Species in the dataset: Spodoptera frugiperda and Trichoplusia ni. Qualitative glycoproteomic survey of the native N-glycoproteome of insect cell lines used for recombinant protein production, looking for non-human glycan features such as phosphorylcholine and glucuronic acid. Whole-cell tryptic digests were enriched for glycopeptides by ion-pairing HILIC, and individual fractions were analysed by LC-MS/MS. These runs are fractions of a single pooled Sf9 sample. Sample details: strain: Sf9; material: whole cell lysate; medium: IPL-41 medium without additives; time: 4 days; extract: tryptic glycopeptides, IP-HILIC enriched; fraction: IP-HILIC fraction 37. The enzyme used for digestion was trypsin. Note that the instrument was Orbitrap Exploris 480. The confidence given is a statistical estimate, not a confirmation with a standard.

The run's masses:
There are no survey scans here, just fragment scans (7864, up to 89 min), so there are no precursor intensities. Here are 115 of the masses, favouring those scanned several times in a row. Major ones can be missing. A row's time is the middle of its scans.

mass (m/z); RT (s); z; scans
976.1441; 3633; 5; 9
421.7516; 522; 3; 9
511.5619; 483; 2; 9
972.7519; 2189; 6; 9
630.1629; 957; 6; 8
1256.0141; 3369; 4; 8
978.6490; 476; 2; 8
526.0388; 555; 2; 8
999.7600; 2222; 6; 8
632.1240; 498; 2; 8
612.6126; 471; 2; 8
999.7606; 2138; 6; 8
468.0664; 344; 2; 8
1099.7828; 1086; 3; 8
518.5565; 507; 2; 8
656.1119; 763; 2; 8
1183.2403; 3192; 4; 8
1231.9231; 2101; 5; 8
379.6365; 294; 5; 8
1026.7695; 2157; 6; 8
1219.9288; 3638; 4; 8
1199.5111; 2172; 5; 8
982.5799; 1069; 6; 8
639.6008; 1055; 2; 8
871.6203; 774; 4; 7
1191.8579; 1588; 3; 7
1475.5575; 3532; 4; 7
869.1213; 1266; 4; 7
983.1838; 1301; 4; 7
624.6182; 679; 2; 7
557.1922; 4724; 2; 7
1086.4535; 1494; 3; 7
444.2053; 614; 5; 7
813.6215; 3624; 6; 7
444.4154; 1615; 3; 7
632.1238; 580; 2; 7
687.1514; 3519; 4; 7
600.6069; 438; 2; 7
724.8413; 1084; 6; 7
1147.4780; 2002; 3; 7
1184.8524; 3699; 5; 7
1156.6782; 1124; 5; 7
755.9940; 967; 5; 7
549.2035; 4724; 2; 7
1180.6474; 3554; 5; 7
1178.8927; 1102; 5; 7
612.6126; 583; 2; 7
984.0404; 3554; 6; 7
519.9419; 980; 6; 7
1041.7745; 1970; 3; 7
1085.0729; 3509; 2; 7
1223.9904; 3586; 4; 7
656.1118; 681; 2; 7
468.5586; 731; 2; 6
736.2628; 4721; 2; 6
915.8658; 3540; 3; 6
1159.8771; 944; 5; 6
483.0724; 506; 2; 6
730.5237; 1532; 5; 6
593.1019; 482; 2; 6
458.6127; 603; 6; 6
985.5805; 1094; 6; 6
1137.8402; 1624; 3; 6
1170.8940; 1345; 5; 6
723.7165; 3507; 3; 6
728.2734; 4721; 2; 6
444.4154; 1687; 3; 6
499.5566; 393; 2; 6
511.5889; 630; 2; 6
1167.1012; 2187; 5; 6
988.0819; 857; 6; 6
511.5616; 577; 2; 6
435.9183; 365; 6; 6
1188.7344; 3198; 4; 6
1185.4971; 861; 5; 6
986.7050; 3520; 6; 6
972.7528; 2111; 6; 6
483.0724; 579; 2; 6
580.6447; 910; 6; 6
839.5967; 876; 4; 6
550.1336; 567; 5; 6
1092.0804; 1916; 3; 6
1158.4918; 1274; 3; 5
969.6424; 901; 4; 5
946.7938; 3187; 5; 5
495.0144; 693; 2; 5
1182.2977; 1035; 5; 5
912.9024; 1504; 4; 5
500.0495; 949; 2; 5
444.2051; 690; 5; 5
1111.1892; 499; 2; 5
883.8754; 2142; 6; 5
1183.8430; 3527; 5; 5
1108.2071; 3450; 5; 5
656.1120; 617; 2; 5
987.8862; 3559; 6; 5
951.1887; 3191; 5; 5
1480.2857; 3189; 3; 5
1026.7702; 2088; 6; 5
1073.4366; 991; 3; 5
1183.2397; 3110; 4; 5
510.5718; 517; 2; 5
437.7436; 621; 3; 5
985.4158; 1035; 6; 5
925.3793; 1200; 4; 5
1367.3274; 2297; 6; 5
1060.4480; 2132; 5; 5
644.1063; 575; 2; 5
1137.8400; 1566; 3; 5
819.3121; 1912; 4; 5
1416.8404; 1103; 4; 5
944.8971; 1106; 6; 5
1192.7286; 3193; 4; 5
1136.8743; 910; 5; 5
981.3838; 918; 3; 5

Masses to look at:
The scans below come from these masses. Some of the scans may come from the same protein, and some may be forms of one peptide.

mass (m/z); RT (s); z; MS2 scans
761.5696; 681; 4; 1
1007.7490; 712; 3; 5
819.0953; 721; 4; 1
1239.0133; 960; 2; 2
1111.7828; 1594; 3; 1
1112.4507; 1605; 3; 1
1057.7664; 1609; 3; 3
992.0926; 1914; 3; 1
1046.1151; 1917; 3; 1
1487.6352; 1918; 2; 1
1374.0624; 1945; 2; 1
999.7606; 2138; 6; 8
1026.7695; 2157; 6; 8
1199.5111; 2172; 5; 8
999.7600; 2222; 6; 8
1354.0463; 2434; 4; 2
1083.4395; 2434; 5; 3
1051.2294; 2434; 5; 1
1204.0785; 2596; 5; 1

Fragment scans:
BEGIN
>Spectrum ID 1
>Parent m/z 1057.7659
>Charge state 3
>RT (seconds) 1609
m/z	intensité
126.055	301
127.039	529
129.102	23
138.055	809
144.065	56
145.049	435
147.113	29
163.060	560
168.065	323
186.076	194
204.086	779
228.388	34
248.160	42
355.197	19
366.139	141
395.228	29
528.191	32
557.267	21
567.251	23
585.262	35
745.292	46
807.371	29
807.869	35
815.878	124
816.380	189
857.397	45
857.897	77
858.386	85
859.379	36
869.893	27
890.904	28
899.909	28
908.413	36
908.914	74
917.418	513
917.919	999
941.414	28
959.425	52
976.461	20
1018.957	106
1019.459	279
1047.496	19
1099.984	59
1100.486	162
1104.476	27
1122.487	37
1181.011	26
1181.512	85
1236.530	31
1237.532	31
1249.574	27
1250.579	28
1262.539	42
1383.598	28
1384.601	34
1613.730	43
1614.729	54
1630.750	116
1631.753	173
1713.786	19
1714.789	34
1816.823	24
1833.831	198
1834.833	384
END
Suggested sequence: TSTASHC[Carbamidomethyl]LTYN[Glycan:HexNAc2Hex7]FTK
Match confidence: very likely, 90%
Other contenders: none
Source protein: SFRICE_010676 (SFRICE_010676, A0A2H1VNR8)
Ions assigned:
* 917.919 = Y1(2+)+i
* 138.055 = ox HexNAc fragment
* 204.086 = ox HexNAc
* 917.418 = Y1(2+)
* 1834.833 = Y1+i
* 168.065 = ox HexNAc-2H2O
* 1833.831 = Y1
* 186.076 = ox HexNAc-H2O
* 816.380 = Y0(2+)+i
* 1631.753 = Y0+i
* 366.139 = ox HexHexNAc
* 815.878 = Y0(2+)
* 1630.750 = Y0
* 1018.957 = Y2(2+)
* 1099.984 = Y3(2+)
* 144.065 = ox HexNAc fragment
* 959.425 = b9
* 745.292 = b7
* 248.160 = y2
* 1122.487 = b10
* 585.262 = b6
* 1384.601 = b12+i
* 528.191 = ox Hex2HexNAc
* 1237.532 = b11+i
* 1236.530 = b11
* 395.228 = y3
* 147.113 = y1
* 941.414 = b9-18
* 1383.598 = b12
* 1104.476 = b10-18
* 1181.011 = Y4(2+)
* 129.102 = y1-18
* 567.251 = b6-18
* 557.267 = a6

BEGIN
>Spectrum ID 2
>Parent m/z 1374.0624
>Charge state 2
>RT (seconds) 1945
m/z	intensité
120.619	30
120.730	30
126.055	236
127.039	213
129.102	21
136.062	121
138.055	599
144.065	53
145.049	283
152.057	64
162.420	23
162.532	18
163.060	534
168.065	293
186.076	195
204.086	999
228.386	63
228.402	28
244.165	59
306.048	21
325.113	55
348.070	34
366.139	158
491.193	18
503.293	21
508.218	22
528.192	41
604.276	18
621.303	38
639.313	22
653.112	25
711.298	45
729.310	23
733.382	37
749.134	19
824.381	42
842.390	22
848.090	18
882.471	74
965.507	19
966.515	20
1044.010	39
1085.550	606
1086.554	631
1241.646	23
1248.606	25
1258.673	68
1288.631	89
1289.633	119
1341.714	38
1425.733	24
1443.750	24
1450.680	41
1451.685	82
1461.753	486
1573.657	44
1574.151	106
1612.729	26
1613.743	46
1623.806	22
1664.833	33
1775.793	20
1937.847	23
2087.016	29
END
Suggested sequence: unknown

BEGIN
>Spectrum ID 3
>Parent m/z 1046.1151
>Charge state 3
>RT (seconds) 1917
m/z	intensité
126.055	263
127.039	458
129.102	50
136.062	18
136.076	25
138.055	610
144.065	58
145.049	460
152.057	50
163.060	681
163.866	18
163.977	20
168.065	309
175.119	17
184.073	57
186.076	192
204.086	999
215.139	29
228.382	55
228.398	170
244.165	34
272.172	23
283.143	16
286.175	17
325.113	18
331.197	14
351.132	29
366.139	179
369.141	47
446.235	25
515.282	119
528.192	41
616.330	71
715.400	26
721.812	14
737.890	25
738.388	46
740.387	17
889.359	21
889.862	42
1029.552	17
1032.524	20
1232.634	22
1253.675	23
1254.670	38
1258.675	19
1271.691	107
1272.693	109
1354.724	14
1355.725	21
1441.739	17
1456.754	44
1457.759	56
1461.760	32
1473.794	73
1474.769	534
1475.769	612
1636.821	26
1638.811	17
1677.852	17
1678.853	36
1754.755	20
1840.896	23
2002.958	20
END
Suggested sequence: EISLN[Glycan:HexNAc2Hex9]VTPSSPK
Match confidence: very likely, 90%
Other contenders: none
Source protein: SID1 transmembrane family member 1 (LOC118280242, A0A9R0F0H4)
Ions assigned:
* 204.086 = ox HexNAc
* 1475.769 = Y1+i
* 138.055 = ox HexNAc fragment
* 1474.769 = Y1
* 168.065 = ox HexNAc-2H2O
* 186.076 = ox HexNAc-H2O
* 366.139 = ox HexHexNAc
* 515.282 = y5
* 1272.693 = Y0+i
* 1271.691 = Y0
* 616.330 = y6
* 144.065 = ox HexNAc fragment
* 129.102 = y1-18
* 528.192 = ox Hex2HexNAc
* 244.165 = y2
* 215.139 = a2
* 715.400 = y7
* 737.890 = Y1(2+)
* 1677.852 = Y2
* 740.387 = b7-17
* 1029.552 = y10
* 331.197 = y3

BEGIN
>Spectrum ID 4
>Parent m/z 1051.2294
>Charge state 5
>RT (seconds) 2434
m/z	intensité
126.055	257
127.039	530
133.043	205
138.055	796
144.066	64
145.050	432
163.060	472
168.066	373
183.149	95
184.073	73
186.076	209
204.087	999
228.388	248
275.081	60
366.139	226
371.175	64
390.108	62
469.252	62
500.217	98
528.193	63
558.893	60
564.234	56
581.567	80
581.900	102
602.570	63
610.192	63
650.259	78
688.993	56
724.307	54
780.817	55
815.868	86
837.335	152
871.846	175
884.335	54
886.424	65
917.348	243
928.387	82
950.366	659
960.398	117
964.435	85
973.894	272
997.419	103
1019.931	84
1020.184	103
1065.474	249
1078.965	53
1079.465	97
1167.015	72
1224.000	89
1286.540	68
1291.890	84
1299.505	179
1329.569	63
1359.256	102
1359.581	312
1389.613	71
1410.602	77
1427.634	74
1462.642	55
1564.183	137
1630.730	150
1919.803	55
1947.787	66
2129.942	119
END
Suggested sequence: unknown

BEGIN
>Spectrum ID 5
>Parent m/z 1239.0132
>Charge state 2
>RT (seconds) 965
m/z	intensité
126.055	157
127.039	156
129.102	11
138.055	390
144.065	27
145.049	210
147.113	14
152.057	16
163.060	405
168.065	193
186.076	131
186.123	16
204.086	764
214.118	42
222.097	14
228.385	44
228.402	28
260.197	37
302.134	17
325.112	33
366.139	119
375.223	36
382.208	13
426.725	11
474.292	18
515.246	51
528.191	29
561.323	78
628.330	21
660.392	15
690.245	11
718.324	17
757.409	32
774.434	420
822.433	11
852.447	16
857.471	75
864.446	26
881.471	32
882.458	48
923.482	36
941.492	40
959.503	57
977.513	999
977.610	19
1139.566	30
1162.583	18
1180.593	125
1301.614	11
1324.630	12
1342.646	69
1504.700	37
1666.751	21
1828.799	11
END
Suggested sequence: N[Glycan:HexNAc2Hex8]VSVDIK
Match confidence: very likely, 90%
Other contenders: none
Source protein: SID1 transmembrane family member 1 (LOC118280242, A0A9R0F0H4)
Ions assigned:
* 977.513 = Y1
* 204.086 = ox HexNAc
* 774.434 = Y0
* 138.055 = ox HexNAc fragment
* 168.065 = ox HexNAc-2H2O
* 186.076 = ox HexNAc-H2O
* 1180.593 = Y2
* 366.139 = ox HexHexNAc
* 561.323 = y5
* 1342.646 = Y3
* 515.246 = b5
* 214.118 = b2
* 260.197 = y2
* 1504.700 = Y4
* 375.223 = y3
* 528.191 = ox Hex2HexNAc
* 144.065 = ox HexNAc fragment
* 628.330 = b6
* 1666.751 = Y5
* 474.292 = y4
* 302.134 = internal SVD
* 186.123 = a2
* 660.392 = y6
* 147.113 = y1
* 382.208 = b4-18
* 129.102 = y1-18

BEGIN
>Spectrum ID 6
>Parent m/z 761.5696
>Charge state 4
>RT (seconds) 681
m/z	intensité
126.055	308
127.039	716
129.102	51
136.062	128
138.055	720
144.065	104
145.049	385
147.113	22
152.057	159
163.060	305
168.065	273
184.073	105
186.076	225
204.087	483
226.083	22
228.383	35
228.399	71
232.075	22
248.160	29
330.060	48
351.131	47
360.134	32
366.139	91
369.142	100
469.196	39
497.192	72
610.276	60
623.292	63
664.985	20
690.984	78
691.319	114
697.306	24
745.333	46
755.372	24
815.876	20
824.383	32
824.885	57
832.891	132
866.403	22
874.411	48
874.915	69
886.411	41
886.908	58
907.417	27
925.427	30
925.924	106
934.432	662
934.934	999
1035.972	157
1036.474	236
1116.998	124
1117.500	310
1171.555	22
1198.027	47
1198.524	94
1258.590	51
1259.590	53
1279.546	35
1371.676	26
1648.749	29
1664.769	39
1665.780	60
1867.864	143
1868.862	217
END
Suggested sequence: C[Carbamidomethyl]AQHISFSSRN[Glycan:HexNAc2Hex6]ETK
Match confidence: very likely, 90%
Other contenders: none
Source protein: V-type proton ATPase subunit S1 (LOC118278618, A0A9R0ESM9)
Ions assigned:
* 934.934 = Y1(2+)+i
* 138.055 = ox HexNAc fragment
* 934.432 = Y1(2+)
* 204.087 = ox HexNAc
* 1117.500 = Y3(2+)+i
* 168.065 = ox HexNAc-2H2O
* 1036.474 = Y2(2+)+i
* 186.076 = ox HexNAc-H2O
* 1868.862 = Y1+i
* 1035.972 = Y2(2+)
* 1867.864 = Y1
* 832.891 = Y0(2+)
* 1116.998 = Y3(2+)
* 691.319 = Y2(3+)+i
* 144.065 = ox HexNAc fragment
* 1198.524 = Y4(2+)+i
* 366.139 = ox HexHexNAc
* 690.984 = Y2(3+)
* 497.192 = b4
* 623.292 = Y1(3+)
* 610.276 = b5
* 1665.780 = Y0+i
* 129.102 = y1-18
* 1198.027 = Y4(2+)
* 1664.769 = Y0
* 469.196 = a4
* 360.134 = b3
* 248.160 = y2
* 697.306 = b6
* 147.113 = y1
* 232.075 = b2

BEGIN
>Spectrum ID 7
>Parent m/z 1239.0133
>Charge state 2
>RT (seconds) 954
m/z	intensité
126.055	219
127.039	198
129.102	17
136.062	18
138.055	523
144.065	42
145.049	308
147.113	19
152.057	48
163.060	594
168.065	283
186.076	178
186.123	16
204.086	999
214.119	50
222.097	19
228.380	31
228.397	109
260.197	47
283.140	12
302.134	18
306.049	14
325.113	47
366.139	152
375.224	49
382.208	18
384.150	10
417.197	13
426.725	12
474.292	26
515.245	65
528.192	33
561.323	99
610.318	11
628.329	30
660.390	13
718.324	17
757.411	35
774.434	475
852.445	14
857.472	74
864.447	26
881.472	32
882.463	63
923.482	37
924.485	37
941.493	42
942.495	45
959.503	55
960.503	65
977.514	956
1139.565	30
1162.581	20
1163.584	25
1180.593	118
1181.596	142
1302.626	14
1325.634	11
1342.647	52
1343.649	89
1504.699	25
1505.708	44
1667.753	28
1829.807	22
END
Suggested sequence: N[Glycan:HexNAc2Hex8]VSVDIK
Match confidence: very likely, 90%
Other contenders: none
Source protein: SID1 transmembrane family member 1 (LOC118280242, A0A9R0F0H4)
Ions assigned:
* 204.086 = ox HexNAc
* 977.514 = Y1
* 138.055 = ox HexNAc fragment
* 774.434 = Y0
* 168.065 = ox HexNAc-2H2O
* 186.076 = ox HexNAc-H2O
* 366.139 = ox HexHexNAc
* 1181.596 = Y2+i
* 1180.593 = Y2
* 561.323 = y5
* 515.245 = b5
* 1342.647 = Y3
* 214.119 = b2
* 375.224 = y3
* 260.197 = y2
* 1505.708 = Y4+i
* 144.065 = ox HexNAc fragment
* 528.192 = ox Hex2HexNAc
* 628.329 = b6
* 474.292 = y4
* 1504.699 = Y4
* 147.113 = y1
* 302.134 = internal SVD
* 382.208 = b4-18
* 129.102 = y1-18
* 186.123 = a2
* 660.390 = y6
* 283.140 = b3-18
* 610.318 = b6-18

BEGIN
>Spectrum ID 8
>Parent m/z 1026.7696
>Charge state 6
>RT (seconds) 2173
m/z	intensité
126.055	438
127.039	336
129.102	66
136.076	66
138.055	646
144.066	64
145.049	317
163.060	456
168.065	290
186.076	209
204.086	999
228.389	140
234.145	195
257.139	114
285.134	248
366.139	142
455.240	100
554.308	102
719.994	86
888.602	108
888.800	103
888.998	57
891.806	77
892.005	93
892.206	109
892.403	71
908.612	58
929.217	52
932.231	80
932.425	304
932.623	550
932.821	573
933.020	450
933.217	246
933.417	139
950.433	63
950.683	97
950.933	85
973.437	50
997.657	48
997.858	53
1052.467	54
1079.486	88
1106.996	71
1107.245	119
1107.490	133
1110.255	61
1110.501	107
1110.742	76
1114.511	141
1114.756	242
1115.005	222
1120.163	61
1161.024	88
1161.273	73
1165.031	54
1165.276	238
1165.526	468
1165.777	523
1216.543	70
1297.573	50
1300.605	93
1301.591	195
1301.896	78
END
Suggested sequence: unassigned

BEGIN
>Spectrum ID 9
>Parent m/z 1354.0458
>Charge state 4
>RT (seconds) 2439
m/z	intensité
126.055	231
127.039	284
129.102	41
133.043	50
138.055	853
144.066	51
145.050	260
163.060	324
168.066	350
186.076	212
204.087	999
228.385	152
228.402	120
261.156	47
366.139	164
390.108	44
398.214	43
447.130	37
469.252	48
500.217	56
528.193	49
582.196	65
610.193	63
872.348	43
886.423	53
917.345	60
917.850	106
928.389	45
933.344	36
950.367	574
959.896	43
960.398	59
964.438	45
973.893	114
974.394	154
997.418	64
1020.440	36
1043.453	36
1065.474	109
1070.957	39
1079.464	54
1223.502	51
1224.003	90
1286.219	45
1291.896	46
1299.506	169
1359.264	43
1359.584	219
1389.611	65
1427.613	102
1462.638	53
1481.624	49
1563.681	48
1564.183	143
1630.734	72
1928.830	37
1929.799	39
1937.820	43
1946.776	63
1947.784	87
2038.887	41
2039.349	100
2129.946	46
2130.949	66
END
Suggested sequence: not identified

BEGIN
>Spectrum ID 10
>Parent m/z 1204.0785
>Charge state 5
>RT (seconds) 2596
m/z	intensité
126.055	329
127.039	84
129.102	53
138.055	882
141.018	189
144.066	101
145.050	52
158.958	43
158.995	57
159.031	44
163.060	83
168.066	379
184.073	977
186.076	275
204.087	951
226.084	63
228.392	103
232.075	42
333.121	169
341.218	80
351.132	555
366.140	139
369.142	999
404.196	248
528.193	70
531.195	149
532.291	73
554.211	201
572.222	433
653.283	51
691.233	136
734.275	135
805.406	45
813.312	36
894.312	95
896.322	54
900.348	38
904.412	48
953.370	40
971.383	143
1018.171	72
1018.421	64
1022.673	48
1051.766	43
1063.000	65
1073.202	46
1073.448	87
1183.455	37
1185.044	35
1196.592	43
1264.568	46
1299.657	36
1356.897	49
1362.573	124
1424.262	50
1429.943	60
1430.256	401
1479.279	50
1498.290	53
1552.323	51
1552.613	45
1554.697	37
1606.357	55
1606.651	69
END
Suggested sequence: unidentified

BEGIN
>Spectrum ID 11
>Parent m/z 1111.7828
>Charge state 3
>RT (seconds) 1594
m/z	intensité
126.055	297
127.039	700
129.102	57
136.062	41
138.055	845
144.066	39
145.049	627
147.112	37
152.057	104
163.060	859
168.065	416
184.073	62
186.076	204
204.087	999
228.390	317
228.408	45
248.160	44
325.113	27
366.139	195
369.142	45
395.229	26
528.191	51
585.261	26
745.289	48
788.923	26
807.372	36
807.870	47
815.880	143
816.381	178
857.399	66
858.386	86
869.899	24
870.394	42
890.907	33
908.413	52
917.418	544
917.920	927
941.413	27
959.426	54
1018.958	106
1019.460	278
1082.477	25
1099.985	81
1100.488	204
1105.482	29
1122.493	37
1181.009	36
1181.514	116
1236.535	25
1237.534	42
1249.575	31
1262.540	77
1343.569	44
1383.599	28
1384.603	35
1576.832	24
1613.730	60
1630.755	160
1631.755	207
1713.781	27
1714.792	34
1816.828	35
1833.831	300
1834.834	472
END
Suggested sequence: TSTASHC[Carbamidomethyl]LTYN[Glycan:HexNAc2Hex8]FTK
Match confidence: very likely, 90%
Other contenders: none
Source protein: SFRICE_010676 (SFRICE_010676, A0A2H1VNR8)
Ions assigned:
* 204.087 = ox HexNAc
* 917.920 = Y1(2+)+i
* 138.055 = ox HexNAc fragment
* 917.418 = Y1(2+)
* 1834.834 = Y1+i
* 168.065 = ox HexNAc-2H2O
* 1833.831 = Y1
* 1631.755 = Y0+i
* 1100.488 = Y3(2+)+i
* 186.076 = ox HexNAc-H2O
* 366.139 = ox HexHexNAc
* 816.381 = Y0(2+)+i
* 1630.755 = Y0
* 815.880 = Y0(2+)
* 1018.958 = Y2(2+)
* 858.386 = b8
* 1099.985 = Y3(2+)
* 129.102 = y1-18
* 959.426 = b9
* 528.191 = ox Hex2HexNAc
* 745.289 = b7
* 248.160 = y2
* 144.066 = ox HexNAc fragment
* 1122.493 = b10
* 147.112 = y1
* 1181.009 = Y4(2+)
* 1384.603 = b12+i
* 1383.599 = b12
* 941.413 = b9-18
* 395.229 = y3
* 585.261 = b6
* 1236.535 = b11

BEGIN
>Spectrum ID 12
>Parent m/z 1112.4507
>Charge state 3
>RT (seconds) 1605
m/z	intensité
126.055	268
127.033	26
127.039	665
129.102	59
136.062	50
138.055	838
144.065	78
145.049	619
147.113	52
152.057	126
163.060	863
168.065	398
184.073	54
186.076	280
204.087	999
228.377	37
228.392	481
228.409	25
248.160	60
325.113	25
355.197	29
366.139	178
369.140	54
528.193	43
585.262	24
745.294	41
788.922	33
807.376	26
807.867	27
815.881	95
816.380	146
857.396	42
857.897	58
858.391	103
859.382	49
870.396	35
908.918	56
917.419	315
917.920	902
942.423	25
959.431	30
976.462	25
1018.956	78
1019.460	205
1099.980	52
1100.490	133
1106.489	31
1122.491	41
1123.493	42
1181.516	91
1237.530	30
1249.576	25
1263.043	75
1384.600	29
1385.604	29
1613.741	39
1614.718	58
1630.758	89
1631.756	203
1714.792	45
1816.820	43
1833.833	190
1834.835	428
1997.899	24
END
Suggested sequence: TSTASHC[Carbamidomethyl]LTYN[Glycan:HexNAc2Hex8]FTK isolated at M+2
Match confidence: very likely, 90%
Other contenders: none
Source protein: SFRICE_010676 (SFRICE_010676, A0A2H1VNR8)
Ions assigned:
* 204.087 = ox HexNAc
* 917.920 = Y1(2+)+i
* 138.055 = ox HexNAc fragment
* 1834.835 = Y1+i
* 168.065 = ox HexNAc-2H2O
* 917.419 = Y1(2+)
* 186.076 = ox HexNAc-H2O
* 1019.460 = Y2(2+)+i
* 1631.756 = Y0+i
* 1833.833 = Y1
* 366.139 = ox HexHexNAc
* 816.380 = Y0(2+)+i
* 1100.490 = Y3(2+)+i
* 815.881 = Y0(2+)
* 1630.758 = Y0
* 144.065 = ox HexNAc fragment
* 1018.956 = Y2(2+)
* 248.160 = y2
* 129.102 = y1-18
* 147.113 = y1
* 1099.980 = Y3(2+)
* 528.193 = ox Hex2HexNAc
* 1123.493 = b10+i
* 745.294 = b7
* 1122.491 = b10
* 959.431 = b9
* 585.262 = b6

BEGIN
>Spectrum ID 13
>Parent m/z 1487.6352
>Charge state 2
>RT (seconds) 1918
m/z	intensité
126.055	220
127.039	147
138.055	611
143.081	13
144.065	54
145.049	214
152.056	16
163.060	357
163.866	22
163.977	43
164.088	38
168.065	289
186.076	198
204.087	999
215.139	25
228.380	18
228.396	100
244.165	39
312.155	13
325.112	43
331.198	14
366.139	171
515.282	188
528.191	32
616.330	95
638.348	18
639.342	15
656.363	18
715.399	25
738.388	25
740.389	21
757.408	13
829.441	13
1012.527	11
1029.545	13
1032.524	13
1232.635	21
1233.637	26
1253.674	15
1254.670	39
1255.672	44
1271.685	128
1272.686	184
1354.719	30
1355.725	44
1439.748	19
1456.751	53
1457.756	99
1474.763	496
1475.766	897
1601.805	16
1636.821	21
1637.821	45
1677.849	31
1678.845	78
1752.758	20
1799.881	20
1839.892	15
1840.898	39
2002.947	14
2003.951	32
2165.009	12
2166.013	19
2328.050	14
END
Suggested sequence: EISLN[Glycan:HexNAc2Hex8]VTPSSPK
Match confidence: very likely, 90%
Other contenders: none
Source protein: SID1 transmembrane family member 1 (LOC118280242, A0A9R0F0H4)
Ions assigned:
* 204.087 = ox HexNAc
* 138.055 = ox HexNAc fragment
* 1474.763 = Y1
* 168.065 = ox HexNAc-2H2O
* 186.076 = ox HexNAc-H2O
* 515.282 = y5
* 1272.686 = Y0+i
* 366.139 = ox HexHexNAc
* 1271.685 = Y0
* 616.330 = y6
* 144.065 = ox HexNAc fragment
* 244.165 = y2
* 528.191 = ox Hex2HexNAc
* 1677.849 = Y2
* 715.399 = y7
* 215.139 = a2
* 740.389 = b7-17
* 656.363 = b6
* 638.348 = b6-18
* 1839.892 = Y3
* 331.198 = y3
* 757.408 = b7
* 312.155 = b3-18
* 829.441 = y8
* 1012.527 = y10-17

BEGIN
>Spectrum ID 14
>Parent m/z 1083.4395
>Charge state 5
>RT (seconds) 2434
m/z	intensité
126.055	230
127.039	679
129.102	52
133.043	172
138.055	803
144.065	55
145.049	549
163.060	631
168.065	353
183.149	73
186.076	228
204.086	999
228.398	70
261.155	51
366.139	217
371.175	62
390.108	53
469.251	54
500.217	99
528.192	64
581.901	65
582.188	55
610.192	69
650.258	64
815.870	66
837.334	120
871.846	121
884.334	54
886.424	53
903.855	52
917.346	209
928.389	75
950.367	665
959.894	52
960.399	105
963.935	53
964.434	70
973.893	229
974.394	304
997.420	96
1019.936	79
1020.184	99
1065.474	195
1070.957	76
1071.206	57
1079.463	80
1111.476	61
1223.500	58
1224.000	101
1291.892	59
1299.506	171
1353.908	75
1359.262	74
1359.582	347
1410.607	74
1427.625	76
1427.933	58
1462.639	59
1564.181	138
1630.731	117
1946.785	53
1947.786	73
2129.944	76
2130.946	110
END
Suggested sequence: no confident match

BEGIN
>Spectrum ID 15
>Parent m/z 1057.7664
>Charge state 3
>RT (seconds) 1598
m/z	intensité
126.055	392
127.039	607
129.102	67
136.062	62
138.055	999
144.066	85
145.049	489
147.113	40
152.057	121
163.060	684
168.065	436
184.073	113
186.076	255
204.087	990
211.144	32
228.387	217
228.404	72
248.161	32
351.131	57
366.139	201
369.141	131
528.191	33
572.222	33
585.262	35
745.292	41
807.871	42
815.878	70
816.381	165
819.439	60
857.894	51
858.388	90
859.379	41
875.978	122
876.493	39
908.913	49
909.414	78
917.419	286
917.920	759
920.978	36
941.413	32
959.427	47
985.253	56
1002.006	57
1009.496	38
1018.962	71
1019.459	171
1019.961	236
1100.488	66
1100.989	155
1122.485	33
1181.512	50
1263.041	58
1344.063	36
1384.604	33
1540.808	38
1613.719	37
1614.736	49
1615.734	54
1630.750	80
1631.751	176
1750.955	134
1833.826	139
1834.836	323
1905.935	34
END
Suggested sequence: TSTASHC[Carbamidomethyl]LTYN[Glycan:HexNAc2Hex7]FTK
Match confidence: very likely, 90%
Other contenders: none
Source protein: SFRICE_010676 (SFRICE_010676, A0A2H1VNR8)
Ions assigned:
* 138.055 = ox HexNAc fragment
* 204.087 = ox HexNAc
* 168.065 = ox HexNAc-2H2O
* 917.419 = Y1(2+)
* 186.076 = ox HexNAc-H2O
* 366.139 = ox HexHexNAc
* 1833.826 = Y1
* 858.388 = b8
* 144.066 = ox HexNAc fragment
* 1630.750 = Y0
* 1018.962 = Y2(2+)
* 815.878 = Y0(2+)
* 129.102 = y1-18
* 959.427 = b9
* 745.292 = b7
* 147.113 = y1
* 585.262 = b6
* 1122.485 = b10
* 528.191 = ox Hex2HexNAc
* 248.161 = y2
* 941.413 = b9-18

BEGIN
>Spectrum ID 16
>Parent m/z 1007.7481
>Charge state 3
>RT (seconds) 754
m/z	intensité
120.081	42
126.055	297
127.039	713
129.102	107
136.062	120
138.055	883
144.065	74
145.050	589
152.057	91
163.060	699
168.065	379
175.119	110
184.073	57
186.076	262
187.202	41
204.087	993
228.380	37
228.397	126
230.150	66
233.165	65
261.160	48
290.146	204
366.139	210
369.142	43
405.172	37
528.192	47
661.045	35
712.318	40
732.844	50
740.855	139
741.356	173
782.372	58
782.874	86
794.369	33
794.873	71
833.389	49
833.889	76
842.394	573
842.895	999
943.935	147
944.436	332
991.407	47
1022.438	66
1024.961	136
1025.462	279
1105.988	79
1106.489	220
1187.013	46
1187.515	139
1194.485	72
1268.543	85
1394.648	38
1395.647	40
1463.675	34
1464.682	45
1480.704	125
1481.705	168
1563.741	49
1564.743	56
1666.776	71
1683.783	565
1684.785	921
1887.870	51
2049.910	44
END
Suggested sequence: FLTKGDN[Glycan:HexNAc2Hex7]NSVDDR
Match confidence: very likely, 90%
Other contenders: none
Source protein: Signal peptidase complex catalytic subunit SEC11 (LOC118268163, A0A9R0D330)
Ions assigned:
* 842.895 = Y1(2+)+i
* 204.087 = ox HexNAc
* 1684.785 = Y1+i
* 138.055 = ox HexNAc fragment
* 842.394 = Y1(2+)
* 1683.783 = Y1
* 168.065 = ox HexNAc-2H2O
* 1025.462 = Y3(2+)+i
* 186.076 = ox HexNAc-H2O
* 366.139 = ox HexHexNAc
* 290.146 = y2
* 741.356 = Y0(2+)+i
* 1481.705 = Y0+i
* 943.935 = Y2(2+)
* 740.855 = Y0(2+)
* 1024.961 = Y3(2+)
* 1480.704 = Y0
* 175.119 = y1
* 1105.988 = Y4(2+)
* 144.065 = ox HexNAc fragment
* 230.150 = internal TK
* 233.165 = a2
* 261.160 = b2
* 528.192 = ox Hex2HexNAc
* 991.407 = y9
* 1187.013 = Y5(2+)
* 120.081 = imm F
* 405.172 = y3

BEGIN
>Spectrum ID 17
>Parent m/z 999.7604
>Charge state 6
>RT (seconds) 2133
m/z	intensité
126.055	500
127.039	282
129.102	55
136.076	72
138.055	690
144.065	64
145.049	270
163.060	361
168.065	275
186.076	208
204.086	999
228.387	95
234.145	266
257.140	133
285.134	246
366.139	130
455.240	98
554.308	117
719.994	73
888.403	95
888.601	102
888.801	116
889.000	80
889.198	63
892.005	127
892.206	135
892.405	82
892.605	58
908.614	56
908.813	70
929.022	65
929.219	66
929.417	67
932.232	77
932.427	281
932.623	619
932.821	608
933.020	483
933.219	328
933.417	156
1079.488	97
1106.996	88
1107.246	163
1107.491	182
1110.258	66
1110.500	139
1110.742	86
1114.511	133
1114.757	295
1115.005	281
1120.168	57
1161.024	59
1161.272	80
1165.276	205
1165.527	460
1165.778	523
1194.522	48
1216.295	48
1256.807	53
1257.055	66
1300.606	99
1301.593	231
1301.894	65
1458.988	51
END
Suggested sequence: none found

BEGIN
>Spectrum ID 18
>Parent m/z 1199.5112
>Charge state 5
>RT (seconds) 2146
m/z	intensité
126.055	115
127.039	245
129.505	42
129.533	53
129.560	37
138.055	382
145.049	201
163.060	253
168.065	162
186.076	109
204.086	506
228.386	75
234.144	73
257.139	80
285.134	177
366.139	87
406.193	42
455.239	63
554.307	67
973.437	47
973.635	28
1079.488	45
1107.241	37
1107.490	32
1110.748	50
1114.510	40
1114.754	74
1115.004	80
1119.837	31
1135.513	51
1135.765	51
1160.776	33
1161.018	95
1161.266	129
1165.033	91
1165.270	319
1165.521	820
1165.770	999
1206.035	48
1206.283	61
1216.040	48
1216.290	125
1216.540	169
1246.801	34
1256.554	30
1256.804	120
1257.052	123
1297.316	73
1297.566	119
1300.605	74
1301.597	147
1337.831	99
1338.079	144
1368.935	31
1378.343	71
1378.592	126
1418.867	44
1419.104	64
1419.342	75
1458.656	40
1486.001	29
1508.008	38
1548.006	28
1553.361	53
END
Suggested sequence: unknown

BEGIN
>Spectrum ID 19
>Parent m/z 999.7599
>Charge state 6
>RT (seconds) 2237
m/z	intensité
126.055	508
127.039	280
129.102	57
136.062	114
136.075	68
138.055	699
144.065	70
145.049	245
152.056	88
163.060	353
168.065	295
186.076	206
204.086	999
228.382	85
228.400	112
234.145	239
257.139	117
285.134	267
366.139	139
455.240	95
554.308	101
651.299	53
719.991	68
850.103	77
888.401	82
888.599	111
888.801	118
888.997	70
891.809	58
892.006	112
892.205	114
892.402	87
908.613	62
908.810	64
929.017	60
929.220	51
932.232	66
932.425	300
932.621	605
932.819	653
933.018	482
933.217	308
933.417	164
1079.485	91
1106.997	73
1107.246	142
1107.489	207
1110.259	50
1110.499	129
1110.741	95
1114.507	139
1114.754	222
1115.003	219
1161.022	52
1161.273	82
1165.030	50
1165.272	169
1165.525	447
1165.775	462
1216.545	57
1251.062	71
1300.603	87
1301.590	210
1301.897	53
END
Suggested sequence: unidentified

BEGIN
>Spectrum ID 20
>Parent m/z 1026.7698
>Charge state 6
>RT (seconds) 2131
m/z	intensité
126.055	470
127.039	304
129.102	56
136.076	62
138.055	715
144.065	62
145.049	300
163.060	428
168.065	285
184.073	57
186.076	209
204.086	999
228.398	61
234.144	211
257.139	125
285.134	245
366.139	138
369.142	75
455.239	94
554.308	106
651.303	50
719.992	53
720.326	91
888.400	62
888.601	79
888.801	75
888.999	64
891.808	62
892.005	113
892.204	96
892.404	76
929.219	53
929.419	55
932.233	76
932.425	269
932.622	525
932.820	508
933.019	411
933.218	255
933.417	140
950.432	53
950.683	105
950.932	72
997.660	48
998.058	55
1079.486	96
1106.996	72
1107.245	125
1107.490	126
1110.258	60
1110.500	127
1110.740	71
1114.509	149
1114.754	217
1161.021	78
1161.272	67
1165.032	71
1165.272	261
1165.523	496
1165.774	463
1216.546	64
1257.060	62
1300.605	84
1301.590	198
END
Suggested sequence: none found

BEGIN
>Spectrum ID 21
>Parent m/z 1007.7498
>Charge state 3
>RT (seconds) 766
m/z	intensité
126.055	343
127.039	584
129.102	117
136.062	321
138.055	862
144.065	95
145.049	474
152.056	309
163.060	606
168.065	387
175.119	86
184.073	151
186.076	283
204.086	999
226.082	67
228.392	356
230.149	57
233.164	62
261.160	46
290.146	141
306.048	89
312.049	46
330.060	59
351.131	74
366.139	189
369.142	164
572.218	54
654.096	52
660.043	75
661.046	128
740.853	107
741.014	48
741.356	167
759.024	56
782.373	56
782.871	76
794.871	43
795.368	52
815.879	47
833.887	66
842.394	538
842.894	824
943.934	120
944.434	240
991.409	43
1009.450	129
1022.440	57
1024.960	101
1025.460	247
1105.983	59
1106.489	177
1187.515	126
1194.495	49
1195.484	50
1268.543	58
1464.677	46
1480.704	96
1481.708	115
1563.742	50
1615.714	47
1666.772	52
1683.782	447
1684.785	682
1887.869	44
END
Suggested sequence: FLTKGDN[Glycan:HexNAc2Hex7]NSVDDR
Match confidence: very likely, 90%
Other contenders: none
Source protein: Signal peptidase complex catalytic subunit SEC11 (LOC118268163, A0A9R0D330)
Ions assigned:
* 204.086 = ox HexNAc
* 138.055 = ox HexNAc fragment
* 842.894 = Y1(2+)+i
* 1684.785 = Y1+i
* 842.394 = Y1(2+)
* 1683.782 = Y1
* 168.065 = ox HexNAc-2H2O
* 186.076 = ox HexNAc-H2O
* 944.434 = Y2(2+)+i
* 366.139 = ox HexHexNAc
* 741.356 = Y0(2+)+i
* 290.146 = y2
* 943.934 = Y2(2+)
* 1481.708 = Y0+i
* 740.853 = Y0(2+)
* 1024.960 = Y3(2+)
* 1480.704 = Y0
* 144.065 = ox HexNAc fragment
* 175.119 = y1
* 233.164 = a2
* 1105.983 = Y4(2+)
* 261.160 = b2
* 991.409 = y9

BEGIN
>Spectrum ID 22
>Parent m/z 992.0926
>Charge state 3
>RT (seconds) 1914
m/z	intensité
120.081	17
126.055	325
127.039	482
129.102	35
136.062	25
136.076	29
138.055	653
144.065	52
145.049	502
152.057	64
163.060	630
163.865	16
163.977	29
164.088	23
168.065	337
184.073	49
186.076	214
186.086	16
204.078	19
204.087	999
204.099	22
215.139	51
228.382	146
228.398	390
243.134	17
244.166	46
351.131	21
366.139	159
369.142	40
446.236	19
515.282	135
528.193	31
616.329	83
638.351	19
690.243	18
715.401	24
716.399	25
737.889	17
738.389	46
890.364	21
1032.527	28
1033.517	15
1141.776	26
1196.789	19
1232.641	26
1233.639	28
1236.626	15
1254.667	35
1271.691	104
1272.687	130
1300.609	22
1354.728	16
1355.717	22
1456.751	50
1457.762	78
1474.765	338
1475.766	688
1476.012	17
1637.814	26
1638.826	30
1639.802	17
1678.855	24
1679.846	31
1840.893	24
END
Suggested sequence: EISLN[Glycan:HexNAc2Hex8]VTPSSPK
Match confidence: very likely, 90%
Other contenders: none
Source protein: SID1 transmembrane family member 1 (LOC118280242, A0A9R0F0H4)
Ions assigned:
* 204.087 = ox HexNAc
* 138.055 = ox HexNAc fragment
* 1474.765 = Y1
* 168.065 = ox HexNAc-2H2O
* 186.076 = ox HexNAc-H2O
* 366.139 = ox HexHexNAc
* 515.282 = y5
* 1272.687 = Y0+i
* 1271.691 = Y0
* 616.329 = y6
* 144.065 = ox HexNAc fragment
* 215.139 = a2
* 244.166 = y2
* 129.102 = y1-18
* 528.193 = ox Hex2HexNAc
* 715.401 = y7
* 638.351 = b6-18
* 243.134 = b2
* 737.889 = Y1(2+)

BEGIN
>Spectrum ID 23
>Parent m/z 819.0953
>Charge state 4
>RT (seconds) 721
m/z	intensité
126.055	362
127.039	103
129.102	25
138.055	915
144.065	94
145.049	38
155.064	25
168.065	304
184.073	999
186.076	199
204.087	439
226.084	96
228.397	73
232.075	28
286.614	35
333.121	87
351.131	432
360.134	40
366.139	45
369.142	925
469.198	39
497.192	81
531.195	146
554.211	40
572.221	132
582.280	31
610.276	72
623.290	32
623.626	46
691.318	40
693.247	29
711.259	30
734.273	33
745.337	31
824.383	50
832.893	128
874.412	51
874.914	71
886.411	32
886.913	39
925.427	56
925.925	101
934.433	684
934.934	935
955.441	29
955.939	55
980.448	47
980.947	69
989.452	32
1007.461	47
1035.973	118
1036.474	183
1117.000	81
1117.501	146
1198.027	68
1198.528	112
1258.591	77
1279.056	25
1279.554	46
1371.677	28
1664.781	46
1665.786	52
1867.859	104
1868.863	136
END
Suggested sequence: C[Carbamidomethyl]AQHISFSSRN[Glycan:HexNAc4Hex4Fuc1]ETK isolated at M+2
Match confidence: very likely, 90%
Other contenders: none
Source protein: V-type proton ATPase subunit S1 (LOC118278618, A0A9R0ESM9)
Ions assigned:
* 934.934 = Y1(2+)+i
* 138.055 = ox HexNAc fragment
* 934.433 = Y1(2+)
* 204.087 = ox HexNAc
* 168.065 = ox HexNAc-2H2O
* 186.076 = ox HexNAc-H2O
* 1036.474 = Y2(2+)+i
* 1117.501 = Y3(2+)+i
* 1868.863 = Y1+i
* 832.893 = Y0(2+)
* 1035.973 = Y2(2+)
* 1198.528 = Y4(2+)+i
* 1867.859 = Y1
* 144.065 = ox HexNAc fragment
* 497.192 = b4
* 1117.000 = Y3(2+)
* 610.276 = b5
* 1198.027 = Y4(2+)
* 1665.786 = Y0+i
* 1007.461 = Y1+Fuc(2+)
* 1664.781 = Y0
* 623.626 = Y1(3+)+i
* 1279.554 = Y5(2+)+i
* 366.139 = ox HexHexNAc
* 360.134 = b3
* 469.198 = a4
* 623.290 = Y1(3+)
* 582.280 = a5
* 232.075 = b2
* 129.102 = y1-18
* 1279.056 = Y5(2+)

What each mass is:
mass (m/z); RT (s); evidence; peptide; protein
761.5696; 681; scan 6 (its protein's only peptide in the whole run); C[Carbamidomethyl]AQHISFSSRN[Glycan:HexNAc2Hex6]ETK; V-type proton ATPase subunit S1 (A0A9R0ESM9) (rests on one peptide)
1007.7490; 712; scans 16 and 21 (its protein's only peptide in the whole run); FLTKGDN[Glycan:HexNAc2Hex7]NSVDDR; Signal peptidase complex catalytic subunit SEC11 (A0A9R0D330) (rests on one peptide)
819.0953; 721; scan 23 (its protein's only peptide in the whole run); C[Carbamidomethyl]AQHISFSSRN[Glycan:HexNAc4Hex4Fuc1]ETK isolated at M+2; V-type proton ATPase subunit S1 (A0A9R0ESM9) (rests on one peptide)
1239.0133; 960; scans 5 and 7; N[Glycan:HexNAc2Hex8]VSVDIK; SID1 transmembrane family member 1 (A0A9R0F0H4)
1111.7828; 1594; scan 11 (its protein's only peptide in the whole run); TSTASHC[Carbamidomethyl]LTYN[Glycan:HexNAc2Hex8]FTK; SFRICE_010676 (A0A2H1VNR8) (rests on one peptide)
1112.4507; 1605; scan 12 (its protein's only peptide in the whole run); TSTASHC[Carbamidomethyl]LTYN[Glycan:HexNAc2Hex8]FTK isolated at M+2; SFRICE_010676 (A0A2H1VNR8) (rests on one peptide)
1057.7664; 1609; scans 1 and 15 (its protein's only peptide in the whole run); TSTASHC[Carbamidomethyl]LTYN[Glycan:HexNAc2Hex7]FTK; SFRICE_010676 (A0A2H1VNR8) (rests on one peptide)
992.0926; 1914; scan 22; EISLN[Glycan:HexNAc2Hex8]VTPSSPK; SID1 transmembrane family member 1 (A0A9R0F0H4)
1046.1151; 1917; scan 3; EISLN[Glycan:HexNAc2Hex9]VTPSSPK; SID1 transmembrane family member 1 (A0A9R0F0H4)
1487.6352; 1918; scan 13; EISLN[Glycan:HexNAc2Hex8]VTPSSPK; SID1 transmembrane family member 1 (A0A9R0F0H4)
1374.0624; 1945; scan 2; unknown; -
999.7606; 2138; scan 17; unknown; -
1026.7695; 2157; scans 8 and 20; unknown; -
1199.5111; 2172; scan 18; unknown; -
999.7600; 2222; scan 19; unknown; -
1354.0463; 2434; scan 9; unknown; -
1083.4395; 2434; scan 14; unknown; -
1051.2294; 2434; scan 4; unknown; -
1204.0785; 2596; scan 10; unknown; -

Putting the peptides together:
- Scans 3, 5, 7, 13 and 22: 2 peptides of SID1 transmembrane family member 1 (LOC118280242, A0A9R0F0H4). These scans cover residues 143-149 and 163-174 of its 819 residues.